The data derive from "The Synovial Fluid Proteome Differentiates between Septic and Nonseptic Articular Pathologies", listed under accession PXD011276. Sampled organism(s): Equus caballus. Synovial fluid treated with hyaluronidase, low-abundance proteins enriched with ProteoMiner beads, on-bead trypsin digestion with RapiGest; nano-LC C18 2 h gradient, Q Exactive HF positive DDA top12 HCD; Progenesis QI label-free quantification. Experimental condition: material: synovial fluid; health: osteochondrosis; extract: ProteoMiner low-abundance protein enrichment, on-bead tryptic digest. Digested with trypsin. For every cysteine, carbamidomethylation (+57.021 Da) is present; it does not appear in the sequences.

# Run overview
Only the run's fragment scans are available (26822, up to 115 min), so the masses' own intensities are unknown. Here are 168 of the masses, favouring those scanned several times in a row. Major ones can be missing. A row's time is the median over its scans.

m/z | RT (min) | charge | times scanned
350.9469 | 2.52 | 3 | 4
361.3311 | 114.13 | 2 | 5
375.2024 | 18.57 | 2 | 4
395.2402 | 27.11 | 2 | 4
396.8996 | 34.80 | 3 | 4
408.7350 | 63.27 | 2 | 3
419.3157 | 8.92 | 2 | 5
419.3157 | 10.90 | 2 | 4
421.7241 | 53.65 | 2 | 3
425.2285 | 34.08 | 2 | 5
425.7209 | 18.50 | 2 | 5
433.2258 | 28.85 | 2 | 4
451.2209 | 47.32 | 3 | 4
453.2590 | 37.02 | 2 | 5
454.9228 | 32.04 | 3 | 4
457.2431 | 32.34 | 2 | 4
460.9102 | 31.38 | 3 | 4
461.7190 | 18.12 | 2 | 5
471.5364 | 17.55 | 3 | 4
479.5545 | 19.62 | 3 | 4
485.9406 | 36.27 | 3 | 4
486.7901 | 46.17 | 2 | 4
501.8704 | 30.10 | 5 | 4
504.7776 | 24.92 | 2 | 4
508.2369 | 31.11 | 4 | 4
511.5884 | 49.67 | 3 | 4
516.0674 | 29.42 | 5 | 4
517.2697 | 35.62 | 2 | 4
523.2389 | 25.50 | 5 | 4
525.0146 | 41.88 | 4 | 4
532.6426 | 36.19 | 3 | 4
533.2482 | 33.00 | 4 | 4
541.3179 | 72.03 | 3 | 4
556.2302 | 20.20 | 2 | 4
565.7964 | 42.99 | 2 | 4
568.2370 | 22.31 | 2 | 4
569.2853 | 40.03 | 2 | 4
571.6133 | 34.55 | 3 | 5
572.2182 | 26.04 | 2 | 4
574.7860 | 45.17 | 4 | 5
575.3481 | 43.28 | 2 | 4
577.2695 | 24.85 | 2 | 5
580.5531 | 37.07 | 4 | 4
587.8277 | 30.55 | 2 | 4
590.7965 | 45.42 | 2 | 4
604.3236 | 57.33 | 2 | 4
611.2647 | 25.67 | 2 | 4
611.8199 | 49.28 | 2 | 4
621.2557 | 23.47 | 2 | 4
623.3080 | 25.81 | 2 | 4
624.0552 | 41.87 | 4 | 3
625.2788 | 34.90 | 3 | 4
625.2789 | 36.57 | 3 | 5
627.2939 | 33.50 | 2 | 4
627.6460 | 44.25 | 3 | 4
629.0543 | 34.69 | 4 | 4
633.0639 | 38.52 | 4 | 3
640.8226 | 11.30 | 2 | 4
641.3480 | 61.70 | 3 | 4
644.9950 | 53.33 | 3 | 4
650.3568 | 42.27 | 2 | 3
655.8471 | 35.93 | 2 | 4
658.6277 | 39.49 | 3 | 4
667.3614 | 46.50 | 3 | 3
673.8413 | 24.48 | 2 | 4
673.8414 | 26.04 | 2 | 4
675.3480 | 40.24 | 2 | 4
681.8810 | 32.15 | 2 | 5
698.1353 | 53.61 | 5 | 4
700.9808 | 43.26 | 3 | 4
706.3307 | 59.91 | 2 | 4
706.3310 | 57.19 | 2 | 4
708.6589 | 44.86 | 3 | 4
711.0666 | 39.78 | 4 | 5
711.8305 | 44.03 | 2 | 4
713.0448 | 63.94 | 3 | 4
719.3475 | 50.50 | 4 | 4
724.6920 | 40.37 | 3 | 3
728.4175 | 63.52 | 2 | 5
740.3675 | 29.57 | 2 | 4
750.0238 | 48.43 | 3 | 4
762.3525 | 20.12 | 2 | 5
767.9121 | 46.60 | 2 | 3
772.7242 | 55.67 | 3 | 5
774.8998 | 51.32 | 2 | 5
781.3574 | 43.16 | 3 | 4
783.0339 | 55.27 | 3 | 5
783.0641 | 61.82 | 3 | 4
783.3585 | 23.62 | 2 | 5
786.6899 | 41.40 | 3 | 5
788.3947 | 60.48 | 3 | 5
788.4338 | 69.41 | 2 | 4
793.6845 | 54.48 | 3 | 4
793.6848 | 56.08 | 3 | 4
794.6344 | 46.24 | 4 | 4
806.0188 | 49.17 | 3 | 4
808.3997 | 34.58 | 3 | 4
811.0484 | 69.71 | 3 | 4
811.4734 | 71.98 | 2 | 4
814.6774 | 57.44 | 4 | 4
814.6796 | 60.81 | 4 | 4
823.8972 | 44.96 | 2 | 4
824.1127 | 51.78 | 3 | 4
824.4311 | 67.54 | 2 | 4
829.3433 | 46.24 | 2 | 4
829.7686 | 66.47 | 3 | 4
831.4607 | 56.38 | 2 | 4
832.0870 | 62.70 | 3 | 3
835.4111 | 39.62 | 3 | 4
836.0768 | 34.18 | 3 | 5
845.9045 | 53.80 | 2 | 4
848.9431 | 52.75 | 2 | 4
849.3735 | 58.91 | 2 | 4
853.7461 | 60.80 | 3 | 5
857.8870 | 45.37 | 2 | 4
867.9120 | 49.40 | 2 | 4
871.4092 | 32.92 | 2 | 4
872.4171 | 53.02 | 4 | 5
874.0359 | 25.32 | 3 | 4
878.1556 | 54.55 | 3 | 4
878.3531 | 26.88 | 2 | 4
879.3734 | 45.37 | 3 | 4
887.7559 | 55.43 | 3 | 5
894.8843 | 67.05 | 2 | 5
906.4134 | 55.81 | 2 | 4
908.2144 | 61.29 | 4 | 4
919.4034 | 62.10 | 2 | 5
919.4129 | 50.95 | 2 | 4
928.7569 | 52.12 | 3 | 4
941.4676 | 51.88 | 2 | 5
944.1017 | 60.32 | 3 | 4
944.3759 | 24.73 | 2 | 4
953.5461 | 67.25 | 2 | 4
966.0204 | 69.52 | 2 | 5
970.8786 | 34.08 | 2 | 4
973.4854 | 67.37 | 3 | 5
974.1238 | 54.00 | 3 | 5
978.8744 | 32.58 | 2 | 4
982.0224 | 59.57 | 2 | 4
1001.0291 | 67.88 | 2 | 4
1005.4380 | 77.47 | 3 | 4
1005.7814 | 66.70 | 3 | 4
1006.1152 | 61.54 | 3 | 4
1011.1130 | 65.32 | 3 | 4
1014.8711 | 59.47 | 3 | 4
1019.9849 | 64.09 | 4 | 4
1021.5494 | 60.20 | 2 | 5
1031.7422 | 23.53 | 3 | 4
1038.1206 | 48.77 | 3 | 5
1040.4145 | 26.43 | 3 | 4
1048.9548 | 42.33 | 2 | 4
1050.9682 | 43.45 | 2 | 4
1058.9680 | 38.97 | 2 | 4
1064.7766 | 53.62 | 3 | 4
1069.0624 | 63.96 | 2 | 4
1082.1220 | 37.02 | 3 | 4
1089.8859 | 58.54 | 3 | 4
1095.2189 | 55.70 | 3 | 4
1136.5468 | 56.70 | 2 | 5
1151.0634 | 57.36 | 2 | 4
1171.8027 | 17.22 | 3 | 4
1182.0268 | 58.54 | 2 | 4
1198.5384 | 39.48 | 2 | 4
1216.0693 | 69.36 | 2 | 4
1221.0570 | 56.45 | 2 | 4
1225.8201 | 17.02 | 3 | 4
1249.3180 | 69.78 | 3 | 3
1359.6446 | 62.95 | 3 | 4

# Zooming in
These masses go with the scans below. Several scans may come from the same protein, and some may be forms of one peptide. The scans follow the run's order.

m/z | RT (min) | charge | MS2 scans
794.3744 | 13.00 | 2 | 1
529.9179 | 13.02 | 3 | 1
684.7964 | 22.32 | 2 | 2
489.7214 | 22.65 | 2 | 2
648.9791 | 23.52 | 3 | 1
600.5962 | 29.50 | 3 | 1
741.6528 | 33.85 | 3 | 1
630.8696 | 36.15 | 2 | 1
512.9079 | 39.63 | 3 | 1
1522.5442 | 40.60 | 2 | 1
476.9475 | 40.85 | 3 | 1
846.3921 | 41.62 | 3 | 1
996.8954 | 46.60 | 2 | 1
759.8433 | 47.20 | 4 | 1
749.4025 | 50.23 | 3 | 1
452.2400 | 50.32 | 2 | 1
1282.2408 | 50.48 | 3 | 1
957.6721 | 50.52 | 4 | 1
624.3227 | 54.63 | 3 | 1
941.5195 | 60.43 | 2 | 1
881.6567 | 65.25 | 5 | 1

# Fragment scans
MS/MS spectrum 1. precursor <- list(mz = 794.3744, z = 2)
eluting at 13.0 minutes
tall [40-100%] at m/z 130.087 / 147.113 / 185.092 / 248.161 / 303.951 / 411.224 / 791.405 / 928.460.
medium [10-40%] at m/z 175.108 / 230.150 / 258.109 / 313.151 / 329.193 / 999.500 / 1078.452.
Top candidate: TTQEEAHGSHVYTK
P(correct): 99%
Matched peaks: 147.113 (y1), 248.161 (y2), 411.224 (y3), 791.405 (y7), 928.460 (y8), 999.500 (y9), 1078.452 (b10), 130.087 (y1-NH3), 230.150 (y2-H2O), 185.092 (b2-H2O), 313.151 (b3-H2O), 175.108 (a2), 258.109 (int QE)

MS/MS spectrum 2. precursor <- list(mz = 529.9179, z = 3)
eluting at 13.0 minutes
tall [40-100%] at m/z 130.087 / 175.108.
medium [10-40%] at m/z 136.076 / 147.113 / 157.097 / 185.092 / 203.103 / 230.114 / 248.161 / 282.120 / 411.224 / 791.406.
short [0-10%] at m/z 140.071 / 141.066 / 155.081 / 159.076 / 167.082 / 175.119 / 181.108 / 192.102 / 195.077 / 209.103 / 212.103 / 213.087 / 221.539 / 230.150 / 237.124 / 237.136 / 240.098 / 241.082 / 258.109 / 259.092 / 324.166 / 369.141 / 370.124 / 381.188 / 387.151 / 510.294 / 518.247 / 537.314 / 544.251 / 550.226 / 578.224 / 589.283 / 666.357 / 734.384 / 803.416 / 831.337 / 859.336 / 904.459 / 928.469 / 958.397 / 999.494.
Same neutral mass as scan 1, at another charge and at about the same time. Recurring here: scan 1's y1, y2, y3, y7, y8 and y9.
Top candidate: TTQEEAHGSHVYTK
P(correct): 99%
Matched peaks: 147.113 (y1), 248.161 (y2), 411.224 (y3), 510.294 (y4), 734.384 (y6), 791.406 (y7), 928.469 (y8), 999.494 (y9), 203.103 (b2), 130.087 (y1-NH3), 230.150 (y2-H2O), 185.092 (b2-H2O), 175.108 (a2), 181.108 (int AH-CO), 209.103 (int AH), 212.103 (int TQ-H2O), 230.114 (int TQ), 237.136 (int HV), 240.098 (int QE-H2O), 241.082 (int EE-H2O), 258.109 (int QE), 259.092 (int EE), 282.120 (int HGS), 324.166 (int SHV), 369.141 (int QEE-H2O), 381.188 (int GSHV), 387.151 (int QEE), 136.076 (Y immonium)

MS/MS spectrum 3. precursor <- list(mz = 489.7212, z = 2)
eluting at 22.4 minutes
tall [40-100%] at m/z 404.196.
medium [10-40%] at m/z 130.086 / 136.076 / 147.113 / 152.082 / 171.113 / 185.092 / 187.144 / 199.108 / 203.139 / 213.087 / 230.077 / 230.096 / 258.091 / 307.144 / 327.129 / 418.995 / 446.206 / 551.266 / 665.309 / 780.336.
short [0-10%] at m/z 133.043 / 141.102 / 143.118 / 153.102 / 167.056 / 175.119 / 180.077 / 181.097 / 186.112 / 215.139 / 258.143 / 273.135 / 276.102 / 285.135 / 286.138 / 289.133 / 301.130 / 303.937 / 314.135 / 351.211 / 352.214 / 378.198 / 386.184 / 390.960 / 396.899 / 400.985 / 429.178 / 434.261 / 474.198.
Top candidate: TPDNFPCK
P(correct): 99%
Matched peaks: 147.113 (y1), 307.144 (y2), 404.196 (y3), 551.266 (y4), 665.309 (y5), 780.336 (y6), 199.108 (b2), 314.135 (b3), 130.086 (y1-NH3), 289.133 (y2-H2O), 386.184 (y3-H2O), 181.097 (b2-H2O), 171.113 (a2), 286.138 (a3), 185.092 (int PD-CO), 213.087 (int PD), 230.077 (int DN), 230.096 (int PC-CO), 258.091 (int PC), 327.129 (int PDN), 474.198 (int PDNF), 133.043 (C(cam) immonium)

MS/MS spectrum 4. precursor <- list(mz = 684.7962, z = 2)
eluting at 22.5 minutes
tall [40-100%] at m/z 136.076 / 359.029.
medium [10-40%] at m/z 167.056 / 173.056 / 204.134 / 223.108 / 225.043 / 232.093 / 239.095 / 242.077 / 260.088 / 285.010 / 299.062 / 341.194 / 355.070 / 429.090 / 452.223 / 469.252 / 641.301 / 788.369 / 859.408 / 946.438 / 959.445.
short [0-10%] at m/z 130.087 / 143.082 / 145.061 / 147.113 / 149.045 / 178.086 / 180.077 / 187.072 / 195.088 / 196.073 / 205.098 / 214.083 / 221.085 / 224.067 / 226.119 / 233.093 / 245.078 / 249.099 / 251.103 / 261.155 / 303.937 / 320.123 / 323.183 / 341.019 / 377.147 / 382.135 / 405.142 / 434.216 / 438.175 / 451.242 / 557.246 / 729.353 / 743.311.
Top candidate: DGSYSAFGDQHGK
P(correct): 99%
Matched peaks: 147.113 (y1), 204.134 (y2), 341.194 (y3), 469.252 (y4), 641.301 (y6), 788.369 (y7), 859.408 (y8), 946.438 (y9), 173.056 (b2), 260.088 (b3), 130.087 (y1-NH3), 323.183 (y3-H2O), 451.242 (y4-H2O), 452.223 (y4-NH3), 242.077 (b3-H2O), 405.142 (b4-H2O), 145.061 (a2), 232.093 (a3), 195.088 (int HG), 205.098 (int FG), 223.108 (int SY-CO), 233.093 (int SY-H2O), 251.103 (int SY), 320.123 (int FGD), 438.175 (int GDQH), 136.076 (Y immonium)

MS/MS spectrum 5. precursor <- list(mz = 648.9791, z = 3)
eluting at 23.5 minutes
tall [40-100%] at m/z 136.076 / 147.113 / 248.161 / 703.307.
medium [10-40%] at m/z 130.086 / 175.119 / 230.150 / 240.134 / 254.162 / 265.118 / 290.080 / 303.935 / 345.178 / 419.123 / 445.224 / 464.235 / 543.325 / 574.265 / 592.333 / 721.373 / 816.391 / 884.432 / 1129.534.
Top candidate: KGVCEEISGTYEKTDTK
P(correct): 99%
Matched peaks: 147.113 (y1), 248.161 (y2), 464.235 (y4), 592.333 (y5), 721.373 (y6), 884.432 (y7), 1129.534 (y10), 445.224 (b4), 574.265 (b5), 703.307 (b6), 816.391 (b7), 130.086 (y1-NH3), 230.150 (y2-H2O), 345.178 (y3-H2O), 265.118 (int TY), 290.080 (int CE), 419.123 (int CEE), 136.076 (Y immonium)

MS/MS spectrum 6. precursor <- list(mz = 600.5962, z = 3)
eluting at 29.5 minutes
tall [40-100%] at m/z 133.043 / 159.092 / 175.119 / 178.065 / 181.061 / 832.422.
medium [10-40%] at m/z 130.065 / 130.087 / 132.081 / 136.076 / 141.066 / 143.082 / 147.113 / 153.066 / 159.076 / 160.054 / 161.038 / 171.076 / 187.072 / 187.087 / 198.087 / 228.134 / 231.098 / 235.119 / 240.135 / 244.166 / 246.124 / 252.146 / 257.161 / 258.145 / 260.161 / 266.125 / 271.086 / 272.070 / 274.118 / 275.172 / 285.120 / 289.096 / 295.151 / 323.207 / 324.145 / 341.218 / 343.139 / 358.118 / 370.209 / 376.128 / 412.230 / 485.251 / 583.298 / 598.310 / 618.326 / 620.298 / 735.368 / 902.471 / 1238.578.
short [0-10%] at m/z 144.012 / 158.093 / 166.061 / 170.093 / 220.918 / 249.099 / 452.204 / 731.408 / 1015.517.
Top candidate: CQSWSSMTPHWHQK
P(correct): 99%
Matched peaks: 147.113 (y1), 275.172 (y2), 412.230 (y3), 598.310 (y4), 735.368 (y5), 832.422 (y6), 1238.578 (y10), 289.096 (b2), 376.128 (b3), 130.087 (y1-NH3), 257.161 (y2-H2O), 258.145 (y2-NH3), 271.086 (b2-H2O), 272.070 (b2-NH3), 358.118 (b3-H2O), 133.043 (a1), 452.204 (int WHQ), 159.092 (W immonium)

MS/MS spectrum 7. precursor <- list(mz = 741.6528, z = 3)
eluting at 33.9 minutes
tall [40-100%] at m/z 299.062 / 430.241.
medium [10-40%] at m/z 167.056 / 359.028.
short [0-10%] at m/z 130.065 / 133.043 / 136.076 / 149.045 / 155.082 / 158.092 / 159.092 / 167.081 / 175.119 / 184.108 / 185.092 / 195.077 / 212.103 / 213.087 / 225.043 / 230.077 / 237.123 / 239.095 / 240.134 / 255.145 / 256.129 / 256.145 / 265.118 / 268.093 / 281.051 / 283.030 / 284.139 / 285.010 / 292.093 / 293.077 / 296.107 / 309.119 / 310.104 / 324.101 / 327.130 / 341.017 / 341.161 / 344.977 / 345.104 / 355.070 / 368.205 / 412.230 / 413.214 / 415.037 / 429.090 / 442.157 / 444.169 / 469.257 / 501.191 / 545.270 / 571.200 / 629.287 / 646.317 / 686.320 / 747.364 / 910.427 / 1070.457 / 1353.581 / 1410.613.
Top candidate: NPDNDEKGPWCYTTDPGTR
P(correct): 99%
Matched peaks: 175.119 (y1), 430.241 (y4), 545.270 (y5), 646.317 (y6), 747.364 (y7), 910.427 (y8), 1070.457 (y9), 1353.581 (y11), 1410.613 (y12), 212.103 (b2), 327.130 (b3), 158.092 (y1-NH3), 412.230 (y4-H2O), 413.214 (y4-NH3), 629.287 (y6-NH3), 195.077 (b2-NH3), 309.119 (b3-H2O), 310.104 (b3-NH3), 184.108 (a2), 155.082 (int GP), 185.092 (int PD-CO), 213.087 (int PD), 230.077 (int DN), 237.123 (int YT-CO), 256.129 (int PGT), 256.145 (int PW-CO), 265.118 (int YT), 284.139 (int PW), 296.107 (int CY-CO), 324.101 (int CY), 341.161 (int GPW), 345.104 (int DND), 442.157 (int PDND), 444.169 (int PWC), 469.257 (int KGPW), 501.191 (int GPWC), 571.200 (int PDNDE), 133.043 (C(cam) immonium), 136.076 (Y immonium), 159.092 (W immonium)

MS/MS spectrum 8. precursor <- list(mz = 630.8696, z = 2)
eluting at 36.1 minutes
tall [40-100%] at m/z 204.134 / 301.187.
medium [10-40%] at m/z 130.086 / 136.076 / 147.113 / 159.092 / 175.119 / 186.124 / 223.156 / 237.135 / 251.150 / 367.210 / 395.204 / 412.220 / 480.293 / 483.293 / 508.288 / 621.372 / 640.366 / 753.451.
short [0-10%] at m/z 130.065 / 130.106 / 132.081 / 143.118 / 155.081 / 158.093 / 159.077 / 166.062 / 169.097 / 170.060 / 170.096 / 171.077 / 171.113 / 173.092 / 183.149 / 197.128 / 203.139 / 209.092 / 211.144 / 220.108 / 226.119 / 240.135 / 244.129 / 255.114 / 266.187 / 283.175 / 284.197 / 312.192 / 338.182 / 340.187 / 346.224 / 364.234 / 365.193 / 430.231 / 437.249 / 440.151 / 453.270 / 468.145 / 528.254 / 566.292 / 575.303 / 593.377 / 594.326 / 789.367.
Top candidate: TGVHILPLEPGK
P(correct): 99%
Matched peaks: 147.113 (y1), 204.134 (y2), 301.187 (y3), 430.231 (y4), 640.366 (y6), 753.451 (y7), 159.077 (b2), 395.204 (b4), 508.288 (b5), 621.372 (b6), 130.086 (y1-NH3), 186.124 (y2-H2O), 283.175 (y3-H2O), 412.220 (y4-H2O), 240.135 (b3-H2O), 367.210 (a4), 480.293 (a5), 593.377 (a6), 155.081 (int PG), 183.149 (int LP-CO), 211.144 (int LP), 223.156 (int HI-CO), 237.135 (int VH), 251.150 (int HI), 340.187 (int PLE), 364.234 (int HIL), 453.270 (int LPLE)

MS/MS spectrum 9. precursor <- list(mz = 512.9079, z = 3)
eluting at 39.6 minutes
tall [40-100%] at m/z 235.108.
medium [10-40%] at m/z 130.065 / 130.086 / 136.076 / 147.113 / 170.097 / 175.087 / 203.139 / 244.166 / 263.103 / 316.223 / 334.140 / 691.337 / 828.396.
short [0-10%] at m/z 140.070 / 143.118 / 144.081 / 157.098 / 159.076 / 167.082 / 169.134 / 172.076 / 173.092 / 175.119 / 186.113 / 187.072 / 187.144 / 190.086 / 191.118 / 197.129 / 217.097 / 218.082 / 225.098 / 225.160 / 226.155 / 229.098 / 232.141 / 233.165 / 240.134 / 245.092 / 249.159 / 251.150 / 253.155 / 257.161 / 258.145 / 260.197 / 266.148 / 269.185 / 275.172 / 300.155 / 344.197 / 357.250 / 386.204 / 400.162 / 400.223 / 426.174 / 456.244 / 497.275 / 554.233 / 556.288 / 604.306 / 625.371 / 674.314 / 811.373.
Top candidate: DFADFIHSSNQQK
P(correct): 99%
Matched peaks: 147.113 (y1), 275.172 (y2), 604.306 (y5), 691.337 (y6), 828.396 (y7), 263.103 (b2), 334.140 (b3), 130.086 (y1-NH3), 257.161 (y2-H2O), 258.145 (y2-NH3), 386.204 (y3-NH3), 674.314 (y6-NH3), 811.373 (y7-NH3), 245.092 (b2-H2O), 235.108 (a2), 159.076 (int AD-CO), 187.072 (int AD), 225.098 (int HS), 251.150 (int IH), 426.174 (int HSSN)

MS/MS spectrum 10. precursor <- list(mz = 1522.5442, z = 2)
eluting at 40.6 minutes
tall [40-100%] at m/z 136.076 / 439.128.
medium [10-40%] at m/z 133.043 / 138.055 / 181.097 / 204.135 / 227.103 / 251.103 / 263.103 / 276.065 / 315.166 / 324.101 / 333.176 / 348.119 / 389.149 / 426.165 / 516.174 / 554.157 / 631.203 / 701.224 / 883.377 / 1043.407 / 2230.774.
Top candidate: FDYCDIPECEDECMHCSGENYEGK
P(correct): 90%
Matched peaks: 204.135 (y2), 333.176 (y3), 883.377 (y8), 1043.407 (y9), 2230.774 (y18), 263.103 (b2), 426.165 (b3), 701.224 (b5), 315.166 (y3-H2O), 227.103 (int PE), 276.065 (int CD), 324.101 (int YC), 389.149 (int CDI), 439.128 (int DYC), 516.174 (int PECE), 554.157 (int DYCD), 631.203 (int PECED), 133.043 (C(cam) immonium), 136.076 (Y immonium)

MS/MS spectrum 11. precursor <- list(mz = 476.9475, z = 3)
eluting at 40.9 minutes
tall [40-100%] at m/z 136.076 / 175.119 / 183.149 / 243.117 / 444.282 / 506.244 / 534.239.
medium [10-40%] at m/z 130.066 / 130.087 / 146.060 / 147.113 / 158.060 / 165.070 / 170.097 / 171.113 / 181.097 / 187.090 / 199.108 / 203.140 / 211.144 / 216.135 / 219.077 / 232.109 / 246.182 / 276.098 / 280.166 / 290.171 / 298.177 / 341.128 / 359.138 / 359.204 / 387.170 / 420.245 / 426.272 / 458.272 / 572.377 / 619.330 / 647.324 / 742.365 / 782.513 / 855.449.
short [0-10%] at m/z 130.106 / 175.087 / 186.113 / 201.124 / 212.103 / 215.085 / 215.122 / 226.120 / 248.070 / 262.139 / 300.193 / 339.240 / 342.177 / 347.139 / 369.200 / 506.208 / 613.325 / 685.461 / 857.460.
Top candidate: M[Oxidation]IS[Dehydrated]GFIPLKPTVK
P(correct): 55%
Matched peaks: 147.113 (y1), 246.182 (y2), 444.282 (y4), 572.377 (y5), 685.461 (y6), 782.513 (y7), 387.170 (b4), 534.239 (b5), 647.324 (b6), 857.460 (b8), 130.087 (y1-NH3), 426.272 (y4-H2O), 243.117 (b2-H2O), 506.244 (a5), 619.330 (a6), 280.166 (int PTV-H2O), 298.177 (int PTV), 339.240 (int PLK)

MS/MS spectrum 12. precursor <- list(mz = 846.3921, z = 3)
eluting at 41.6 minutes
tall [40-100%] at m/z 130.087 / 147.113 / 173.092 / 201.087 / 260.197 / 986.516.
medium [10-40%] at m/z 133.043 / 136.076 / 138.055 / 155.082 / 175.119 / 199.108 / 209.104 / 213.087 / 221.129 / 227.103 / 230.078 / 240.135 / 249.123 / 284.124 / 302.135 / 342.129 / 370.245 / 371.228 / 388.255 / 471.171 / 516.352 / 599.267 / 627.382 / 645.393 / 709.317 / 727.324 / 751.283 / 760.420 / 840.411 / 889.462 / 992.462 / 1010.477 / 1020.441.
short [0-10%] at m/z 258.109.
Top candidate: no confident match

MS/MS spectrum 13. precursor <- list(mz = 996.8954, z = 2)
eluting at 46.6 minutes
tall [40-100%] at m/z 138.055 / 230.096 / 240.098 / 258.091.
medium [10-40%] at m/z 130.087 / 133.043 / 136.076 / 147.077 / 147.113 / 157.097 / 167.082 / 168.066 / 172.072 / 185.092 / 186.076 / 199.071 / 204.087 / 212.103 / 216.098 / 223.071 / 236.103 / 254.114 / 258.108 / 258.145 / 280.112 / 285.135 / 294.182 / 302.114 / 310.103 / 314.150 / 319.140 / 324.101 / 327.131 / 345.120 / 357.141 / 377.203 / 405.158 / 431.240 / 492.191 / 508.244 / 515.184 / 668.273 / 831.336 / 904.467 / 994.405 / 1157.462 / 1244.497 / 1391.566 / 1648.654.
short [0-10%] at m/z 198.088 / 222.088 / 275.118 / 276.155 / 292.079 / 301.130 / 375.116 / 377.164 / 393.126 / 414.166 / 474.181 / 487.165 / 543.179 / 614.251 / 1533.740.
Top candidate: EQSPCFSYYYCMTEK
P(correct): 99%
Matched peaks: 147.113 (y1), 276.155 (y2), 377.203 (y3), 508.244 (y4), 668.273 (y5), 831.336 (y6), 994.405 (y7), 1157.462 (y8), 1244.497 (y9), 1391.566 (y10), 1648.654 (y12), 258.108 (b2), 130.087 (y1-NH3), 258.145 (y2-H2O), 240.098 (b2-H2O), 327.131 (b3-H2O), 345.120 (int SPC), 375.116 (int CMT-H2O), 393.126 (int CMT), 405.158 (int PCF), 414.166 (int SYY), 487.165 (int YYC), 492.191 (int SPCF), 133.043 (C(cam) immonium), 136.076 (Y immonium)

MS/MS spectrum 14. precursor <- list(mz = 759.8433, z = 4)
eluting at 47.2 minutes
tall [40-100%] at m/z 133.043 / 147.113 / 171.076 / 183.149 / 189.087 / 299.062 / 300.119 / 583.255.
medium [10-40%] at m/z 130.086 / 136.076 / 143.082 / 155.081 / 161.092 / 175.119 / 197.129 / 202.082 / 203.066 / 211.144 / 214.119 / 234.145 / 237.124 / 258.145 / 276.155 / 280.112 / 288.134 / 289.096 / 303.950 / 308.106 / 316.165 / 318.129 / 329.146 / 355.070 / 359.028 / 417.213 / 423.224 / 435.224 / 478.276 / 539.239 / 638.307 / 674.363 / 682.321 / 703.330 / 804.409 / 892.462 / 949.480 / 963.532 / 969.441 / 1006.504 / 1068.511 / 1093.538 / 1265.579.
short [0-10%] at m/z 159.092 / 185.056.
Top candidate: STELCAGHLVGGVDSCQGDSGGPLVCFEK
P(correct): 99%
Matched peaks: 147.113 (y1), 276.155 (y2), 423.224 (y3), 583.255 (y4), 682.321 (y5), 892.462 (y7), 949.480 (y8), 1006.504 (y9), 1093.538 (y10), 1265.579 (y12), 189.087 (b2), 318.129 (b3), 969.441 (b9), 1068.511 (b10), 130.086 (y1-NH3), 258.145 (y2-H2O), 171.076 (b2-H2O), 300.119 (b3-H2O), 161.092 (a2), 155.081 (int GP), 183.149 (int PL-CO), 185.056 (int DS-H2O), 202.082 (int SGG), 203.066 (int DS), 211.144 (int PL), 214.119 (int VGG), 280.112 (int CF-CO), 289.096 (int CQ), 308.106 (int CF), 329.146 (int GGVD), 133.043 (C(cam) immonium)

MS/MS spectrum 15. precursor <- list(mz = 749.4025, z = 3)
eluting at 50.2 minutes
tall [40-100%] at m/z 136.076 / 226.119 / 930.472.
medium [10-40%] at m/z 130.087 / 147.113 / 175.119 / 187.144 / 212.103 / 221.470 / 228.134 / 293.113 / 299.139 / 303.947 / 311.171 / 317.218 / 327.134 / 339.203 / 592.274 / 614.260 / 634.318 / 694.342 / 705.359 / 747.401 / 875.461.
Top candidate: KESAFALQVQTIPQICDGLK
P(correct): 90%
Matched peaks: 147.113 (y1), 317.218 (y3), 592.274 (y5), 705.359 (y6), 930.472 (y8), 634.318 (b6), 747.401 (b7), 875.461 (b8), 130.087 (y1-NH3), 226.119 (int PQ), 228.134 (int QV), 339.203 (int IPQ), 614.260 (int PQICD)

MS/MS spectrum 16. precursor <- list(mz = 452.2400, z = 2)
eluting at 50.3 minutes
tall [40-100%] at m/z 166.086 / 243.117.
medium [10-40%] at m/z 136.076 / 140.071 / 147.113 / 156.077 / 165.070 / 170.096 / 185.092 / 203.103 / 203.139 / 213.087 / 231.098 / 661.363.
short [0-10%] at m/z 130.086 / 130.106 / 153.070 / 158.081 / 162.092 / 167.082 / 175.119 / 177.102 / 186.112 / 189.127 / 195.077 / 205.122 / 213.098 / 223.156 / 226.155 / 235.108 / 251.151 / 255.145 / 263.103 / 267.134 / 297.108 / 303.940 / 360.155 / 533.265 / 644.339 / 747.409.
Top candidate: unidentified

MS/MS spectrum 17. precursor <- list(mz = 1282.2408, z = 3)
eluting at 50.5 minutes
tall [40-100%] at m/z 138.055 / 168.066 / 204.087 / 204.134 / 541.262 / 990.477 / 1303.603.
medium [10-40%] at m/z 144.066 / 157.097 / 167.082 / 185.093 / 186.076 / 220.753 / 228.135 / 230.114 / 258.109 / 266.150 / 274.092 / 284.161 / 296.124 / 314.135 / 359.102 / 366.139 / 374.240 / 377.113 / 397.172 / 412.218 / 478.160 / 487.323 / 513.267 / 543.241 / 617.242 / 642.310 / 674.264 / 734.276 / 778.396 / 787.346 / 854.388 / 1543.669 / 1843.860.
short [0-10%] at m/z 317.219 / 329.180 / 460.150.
Top candidate: CSETQQSFSNSSP[Oxidation]TDTQVPSVQEPSEPDCMLGIGK via the M+1 peak
P(correct): 85%
Matched peaks: 204.134 (y2), 317.219 (y3), 374.240 (y4), 487.323 (y5), 778.396 (y7), 990.477 (y9), 1303.603 (y12), 1843.860 (y17), 377.113 (b3), 478.160 (b4), 734.276 (b6), 1543.669 (y14-NH3), 359.102 (b3-H2O), 460.150 (b4-H2O), 228.135 (int GIG), 266.150 (int VPS-H2O), 284.161 (int VPS), 296.124 (int EPS-H2O), 314.135 (int EPS), 329.180 (int TQV), 412.218 (int QVPS), 541.262 (int PSVQE), 617.242 (int PDCML), 674.264 (int PDCMLG)

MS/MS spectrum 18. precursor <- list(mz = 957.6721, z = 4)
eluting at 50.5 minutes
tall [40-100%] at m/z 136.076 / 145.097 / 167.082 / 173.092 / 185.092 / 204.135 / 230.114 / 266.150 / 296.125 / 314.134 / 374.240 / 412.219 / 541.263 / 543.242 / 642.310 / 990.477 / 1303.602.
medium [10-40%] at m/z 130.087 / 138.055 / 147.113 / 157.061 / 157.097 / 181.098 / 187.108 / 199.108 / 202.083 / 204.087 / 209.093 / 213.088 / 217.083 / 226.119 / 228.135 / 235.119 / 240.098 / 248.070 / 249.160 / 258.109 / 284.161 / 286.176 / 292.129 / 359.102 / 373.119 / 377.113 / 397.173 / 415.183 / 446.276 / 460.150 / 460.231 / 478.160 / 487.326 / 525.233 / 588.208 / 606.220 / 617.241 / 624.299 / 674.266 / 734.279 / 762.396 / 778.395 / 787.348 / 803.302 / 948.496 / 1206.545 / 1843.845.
Top candidate: CSETQQSFSNSSPTDTQVPSVQEPSEPDCMLGIGK
P(correct): 90%
Matched peaks: 147.113 (y1), 204.135 (y2), 374.240 (y4), 487.326 (y5), 778.395 (y7), 990.477 (y9), 1206.545 (y11), 1303.602 (y12), 1843.845 (y17), 248.070 (b2), 377.113 (b3), 478.160 (b4), 606.220 (b5), 734.279 (b6), 130.087 (y1-NH3), 187.108 (y2-NH3), 359.102 (b3-H2O), 460.150 (b4-H2O), 588.208 (b5-H2O), 803.302 (b7-H2O), 228.135 (int GIG), 266.150 (int VPS-H2O), 284.161 (int VPS), 296.125 (int PTD-H2O), 314.134 (int PTD), 373.119 (int PDC), 412.219 (int QVPS), 415.183 (int PTDT), 541.263 (int PSVQE), 543.242 (int PTDTQ), 617.241 (int PDCML), 642.310 (int PTDTQV), 674.266 (int PDCMLG)

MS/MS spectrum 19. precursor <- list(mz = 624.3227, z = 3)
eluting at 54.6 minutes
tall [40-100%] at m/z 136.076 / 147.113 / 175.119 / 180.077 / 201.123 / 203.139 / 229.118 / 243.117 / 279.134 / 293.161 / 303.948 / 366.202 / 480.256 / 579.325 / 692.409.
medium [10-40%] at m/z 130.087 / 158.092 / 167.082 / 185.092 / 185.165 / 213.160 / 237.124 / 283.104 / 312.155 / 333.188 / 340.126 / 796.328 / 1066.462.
Top candidate: SDHPMIDVNGIIVFGTR
P(correct): 99%
Matched peaks: 175.119 (y1), 333.188 (y3), 480.256 (y4), 579.325 (y5), 692.409 (y6), 340.126 (b3), 796.328 (b7), 1066.462 (b10), 158.092 (y1-NH3)

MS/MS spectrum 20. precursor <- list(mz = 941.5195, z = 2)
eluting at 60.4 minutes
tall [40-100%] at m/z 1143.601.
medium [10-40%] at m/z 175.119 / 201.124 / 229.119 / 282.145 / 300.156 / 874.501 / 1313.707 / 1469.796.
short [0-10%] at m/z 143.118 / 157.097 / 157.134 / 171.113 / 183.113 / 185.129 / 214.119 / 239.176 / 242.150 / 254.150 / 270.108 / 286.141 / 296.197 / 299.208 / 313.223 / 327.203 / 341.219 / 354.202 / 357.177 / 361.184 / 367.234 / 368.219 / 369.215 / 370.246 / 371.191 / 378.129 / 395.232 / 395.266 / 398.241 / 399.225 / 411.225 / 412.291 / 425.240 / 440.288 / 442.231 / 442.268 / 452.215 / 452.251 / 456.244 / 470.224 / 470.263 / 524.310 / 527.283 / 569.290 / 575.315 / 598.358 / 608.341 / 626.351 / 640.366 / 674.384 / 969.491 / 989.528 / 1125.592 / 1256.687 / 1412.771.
Top candidate: EVALGVGIPGDSIVTLADR
P(correct): 99%
Matched peaks: 175.119 (y1), 361.184 (y3), 575.315 (y5), 674.384 (y6), 874.501 (y8), 989.528 (y9), 1143.601 (y11), 1256.687 (y12), 1313.707 (y13), 1412.771 (y14), 1469.796 (y15), 229.119 (b2), 300.156 (b3), 470.263 (b5), 626.351 (b7), 1125.592 (y11-H2O), 282.145 (b3-H2O), 395.232 (b4-H2O), 452.251 (b5-H2O), 608.341 (b7-H2O), 201.124 (a2), 442.268 (a5), 598.358 (a7), 143.118 (int VA-CO), 157.097 (int GV), 157.134 (int AL-CO), 171.113 (int VA), 185.129 (int AL), 214.119 (int GVG), 242.150 (int ALG), 270.108 (int PGD), 327.203 (int LGVG), 341.219 (int VALG), 367.234 (int VGIP), 470.224 (int PGDSI), 569.290 (int PGDSIV)

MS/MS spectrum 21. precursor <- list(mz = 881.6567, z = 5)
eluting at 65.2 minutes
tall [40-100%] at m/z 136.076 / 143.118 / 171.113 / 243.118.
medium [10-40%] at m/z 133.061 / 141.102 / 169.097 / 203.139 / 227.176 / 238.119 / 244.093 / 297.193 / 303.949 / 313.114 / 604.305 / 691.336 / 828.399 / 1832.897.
Top candidate: AVDQSVLLMKPEAELSPASVYNLLPAKDFADFIHSSNQQK via the M+3 peak
P(correct): 55%
Matched peaks: 604.305 (y5), 691.336 (y6), 828.399 (y7), 1832.897 (y16), 171.113 (b2), 143.118 (a2), 141.102 (int PA-CO), 169.097 (int PA), 227.176 (int LL), 244.093 (int DQ), 297.193 (int PAK), 136.076 (Y immonium)

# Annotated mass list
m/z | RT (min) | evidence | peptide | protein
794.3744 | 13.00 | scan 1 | TTQEEAHGSHVYTK | A2M
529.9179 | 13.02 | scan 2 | TTQEEAHGSHVYTK | A2M
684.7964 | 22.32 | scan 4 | DGSYSAFGDQHGK | A2M
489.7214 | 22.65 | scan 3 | TPDNFPCK | PLG
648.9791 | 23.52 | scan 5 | KGVCEEISGTYEKTDTK | AMBP
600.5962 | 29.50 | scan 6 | CQSWSSMTPHWHQK | PLG
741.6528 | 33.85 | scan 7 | NPDNDEKGPWCYTTDPGTR | PLG
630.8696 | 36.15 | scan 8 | TGVHILPLEPGK | A2M
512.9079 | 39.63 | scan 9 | DFADFIHSSNQQK | A2M
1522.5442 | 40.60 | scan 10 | FDYCDIPECEDECMHCSGENYEGK | PLG
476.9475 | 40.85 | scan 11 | M[Oxidation]IS[Dehydrated]GFIPLKPTVK (uncertain) | A2M, if the peptide is right
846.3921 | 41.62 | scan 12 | unlabelled | -
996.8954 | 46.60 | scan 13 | EQSPCFSYYYCMTEK | A2M
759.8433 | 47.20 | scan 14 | STELCAGHLVGGVDSCQGDSGGPLVCFEK | PLG
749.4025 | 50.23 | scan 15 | KESAFALQVQTIPQICDGLK | A2M
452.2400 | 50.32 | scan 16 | unlabelled | -
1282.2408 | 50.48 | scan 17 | CSETQQSFSNSSP[Oxidation]TDTQVPSVQEPSEPDCMLGIGK via the M+1 peak | PLG
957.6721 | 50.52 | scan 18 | CSETQQSFSNSSPTDTQVPSVQEPSEPDCMLGIGK | PLG
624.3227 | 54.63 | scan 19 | SDHPMIDVNGIIVFGTR | COL5A1
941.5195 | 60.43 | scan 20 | EVALGVGIPGDSIVTLADR | AMBP
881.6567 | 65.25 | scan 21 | AVDQSVLLMKPEAELSPASVYNLLPAKDFADFIHSSNQQK via the M+3 peak (uncertain) | A2M, if the peptide is right

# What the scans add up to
- Scans 1, 2, 4, 8, 9, 13 and 15: 6 peptides of Alpha-2-macroglobulin (A2M, F6QAD8). These scans cover residues 428-442, 510-521, 628-640, 1017-1029, 1129-1142 and 1332-1351 of its 1467 residues. Scans 11 and 21 may belong here too.
- Scans 3, 6, 7, 10, 14, 17 and 18: 6 peptides of Plasminogen (PLG, A0A9L0SQ87). These scans cover residues 221-263, 377-384, 465-478, 521-555 and 809-837 of its 878 residues.
- Scans 5 and 20: 2 peptides of Protein AMBP (AMBP, A0A5F5PEG5). These scans cover residues 88-104 and 167-185 of its 352 residues.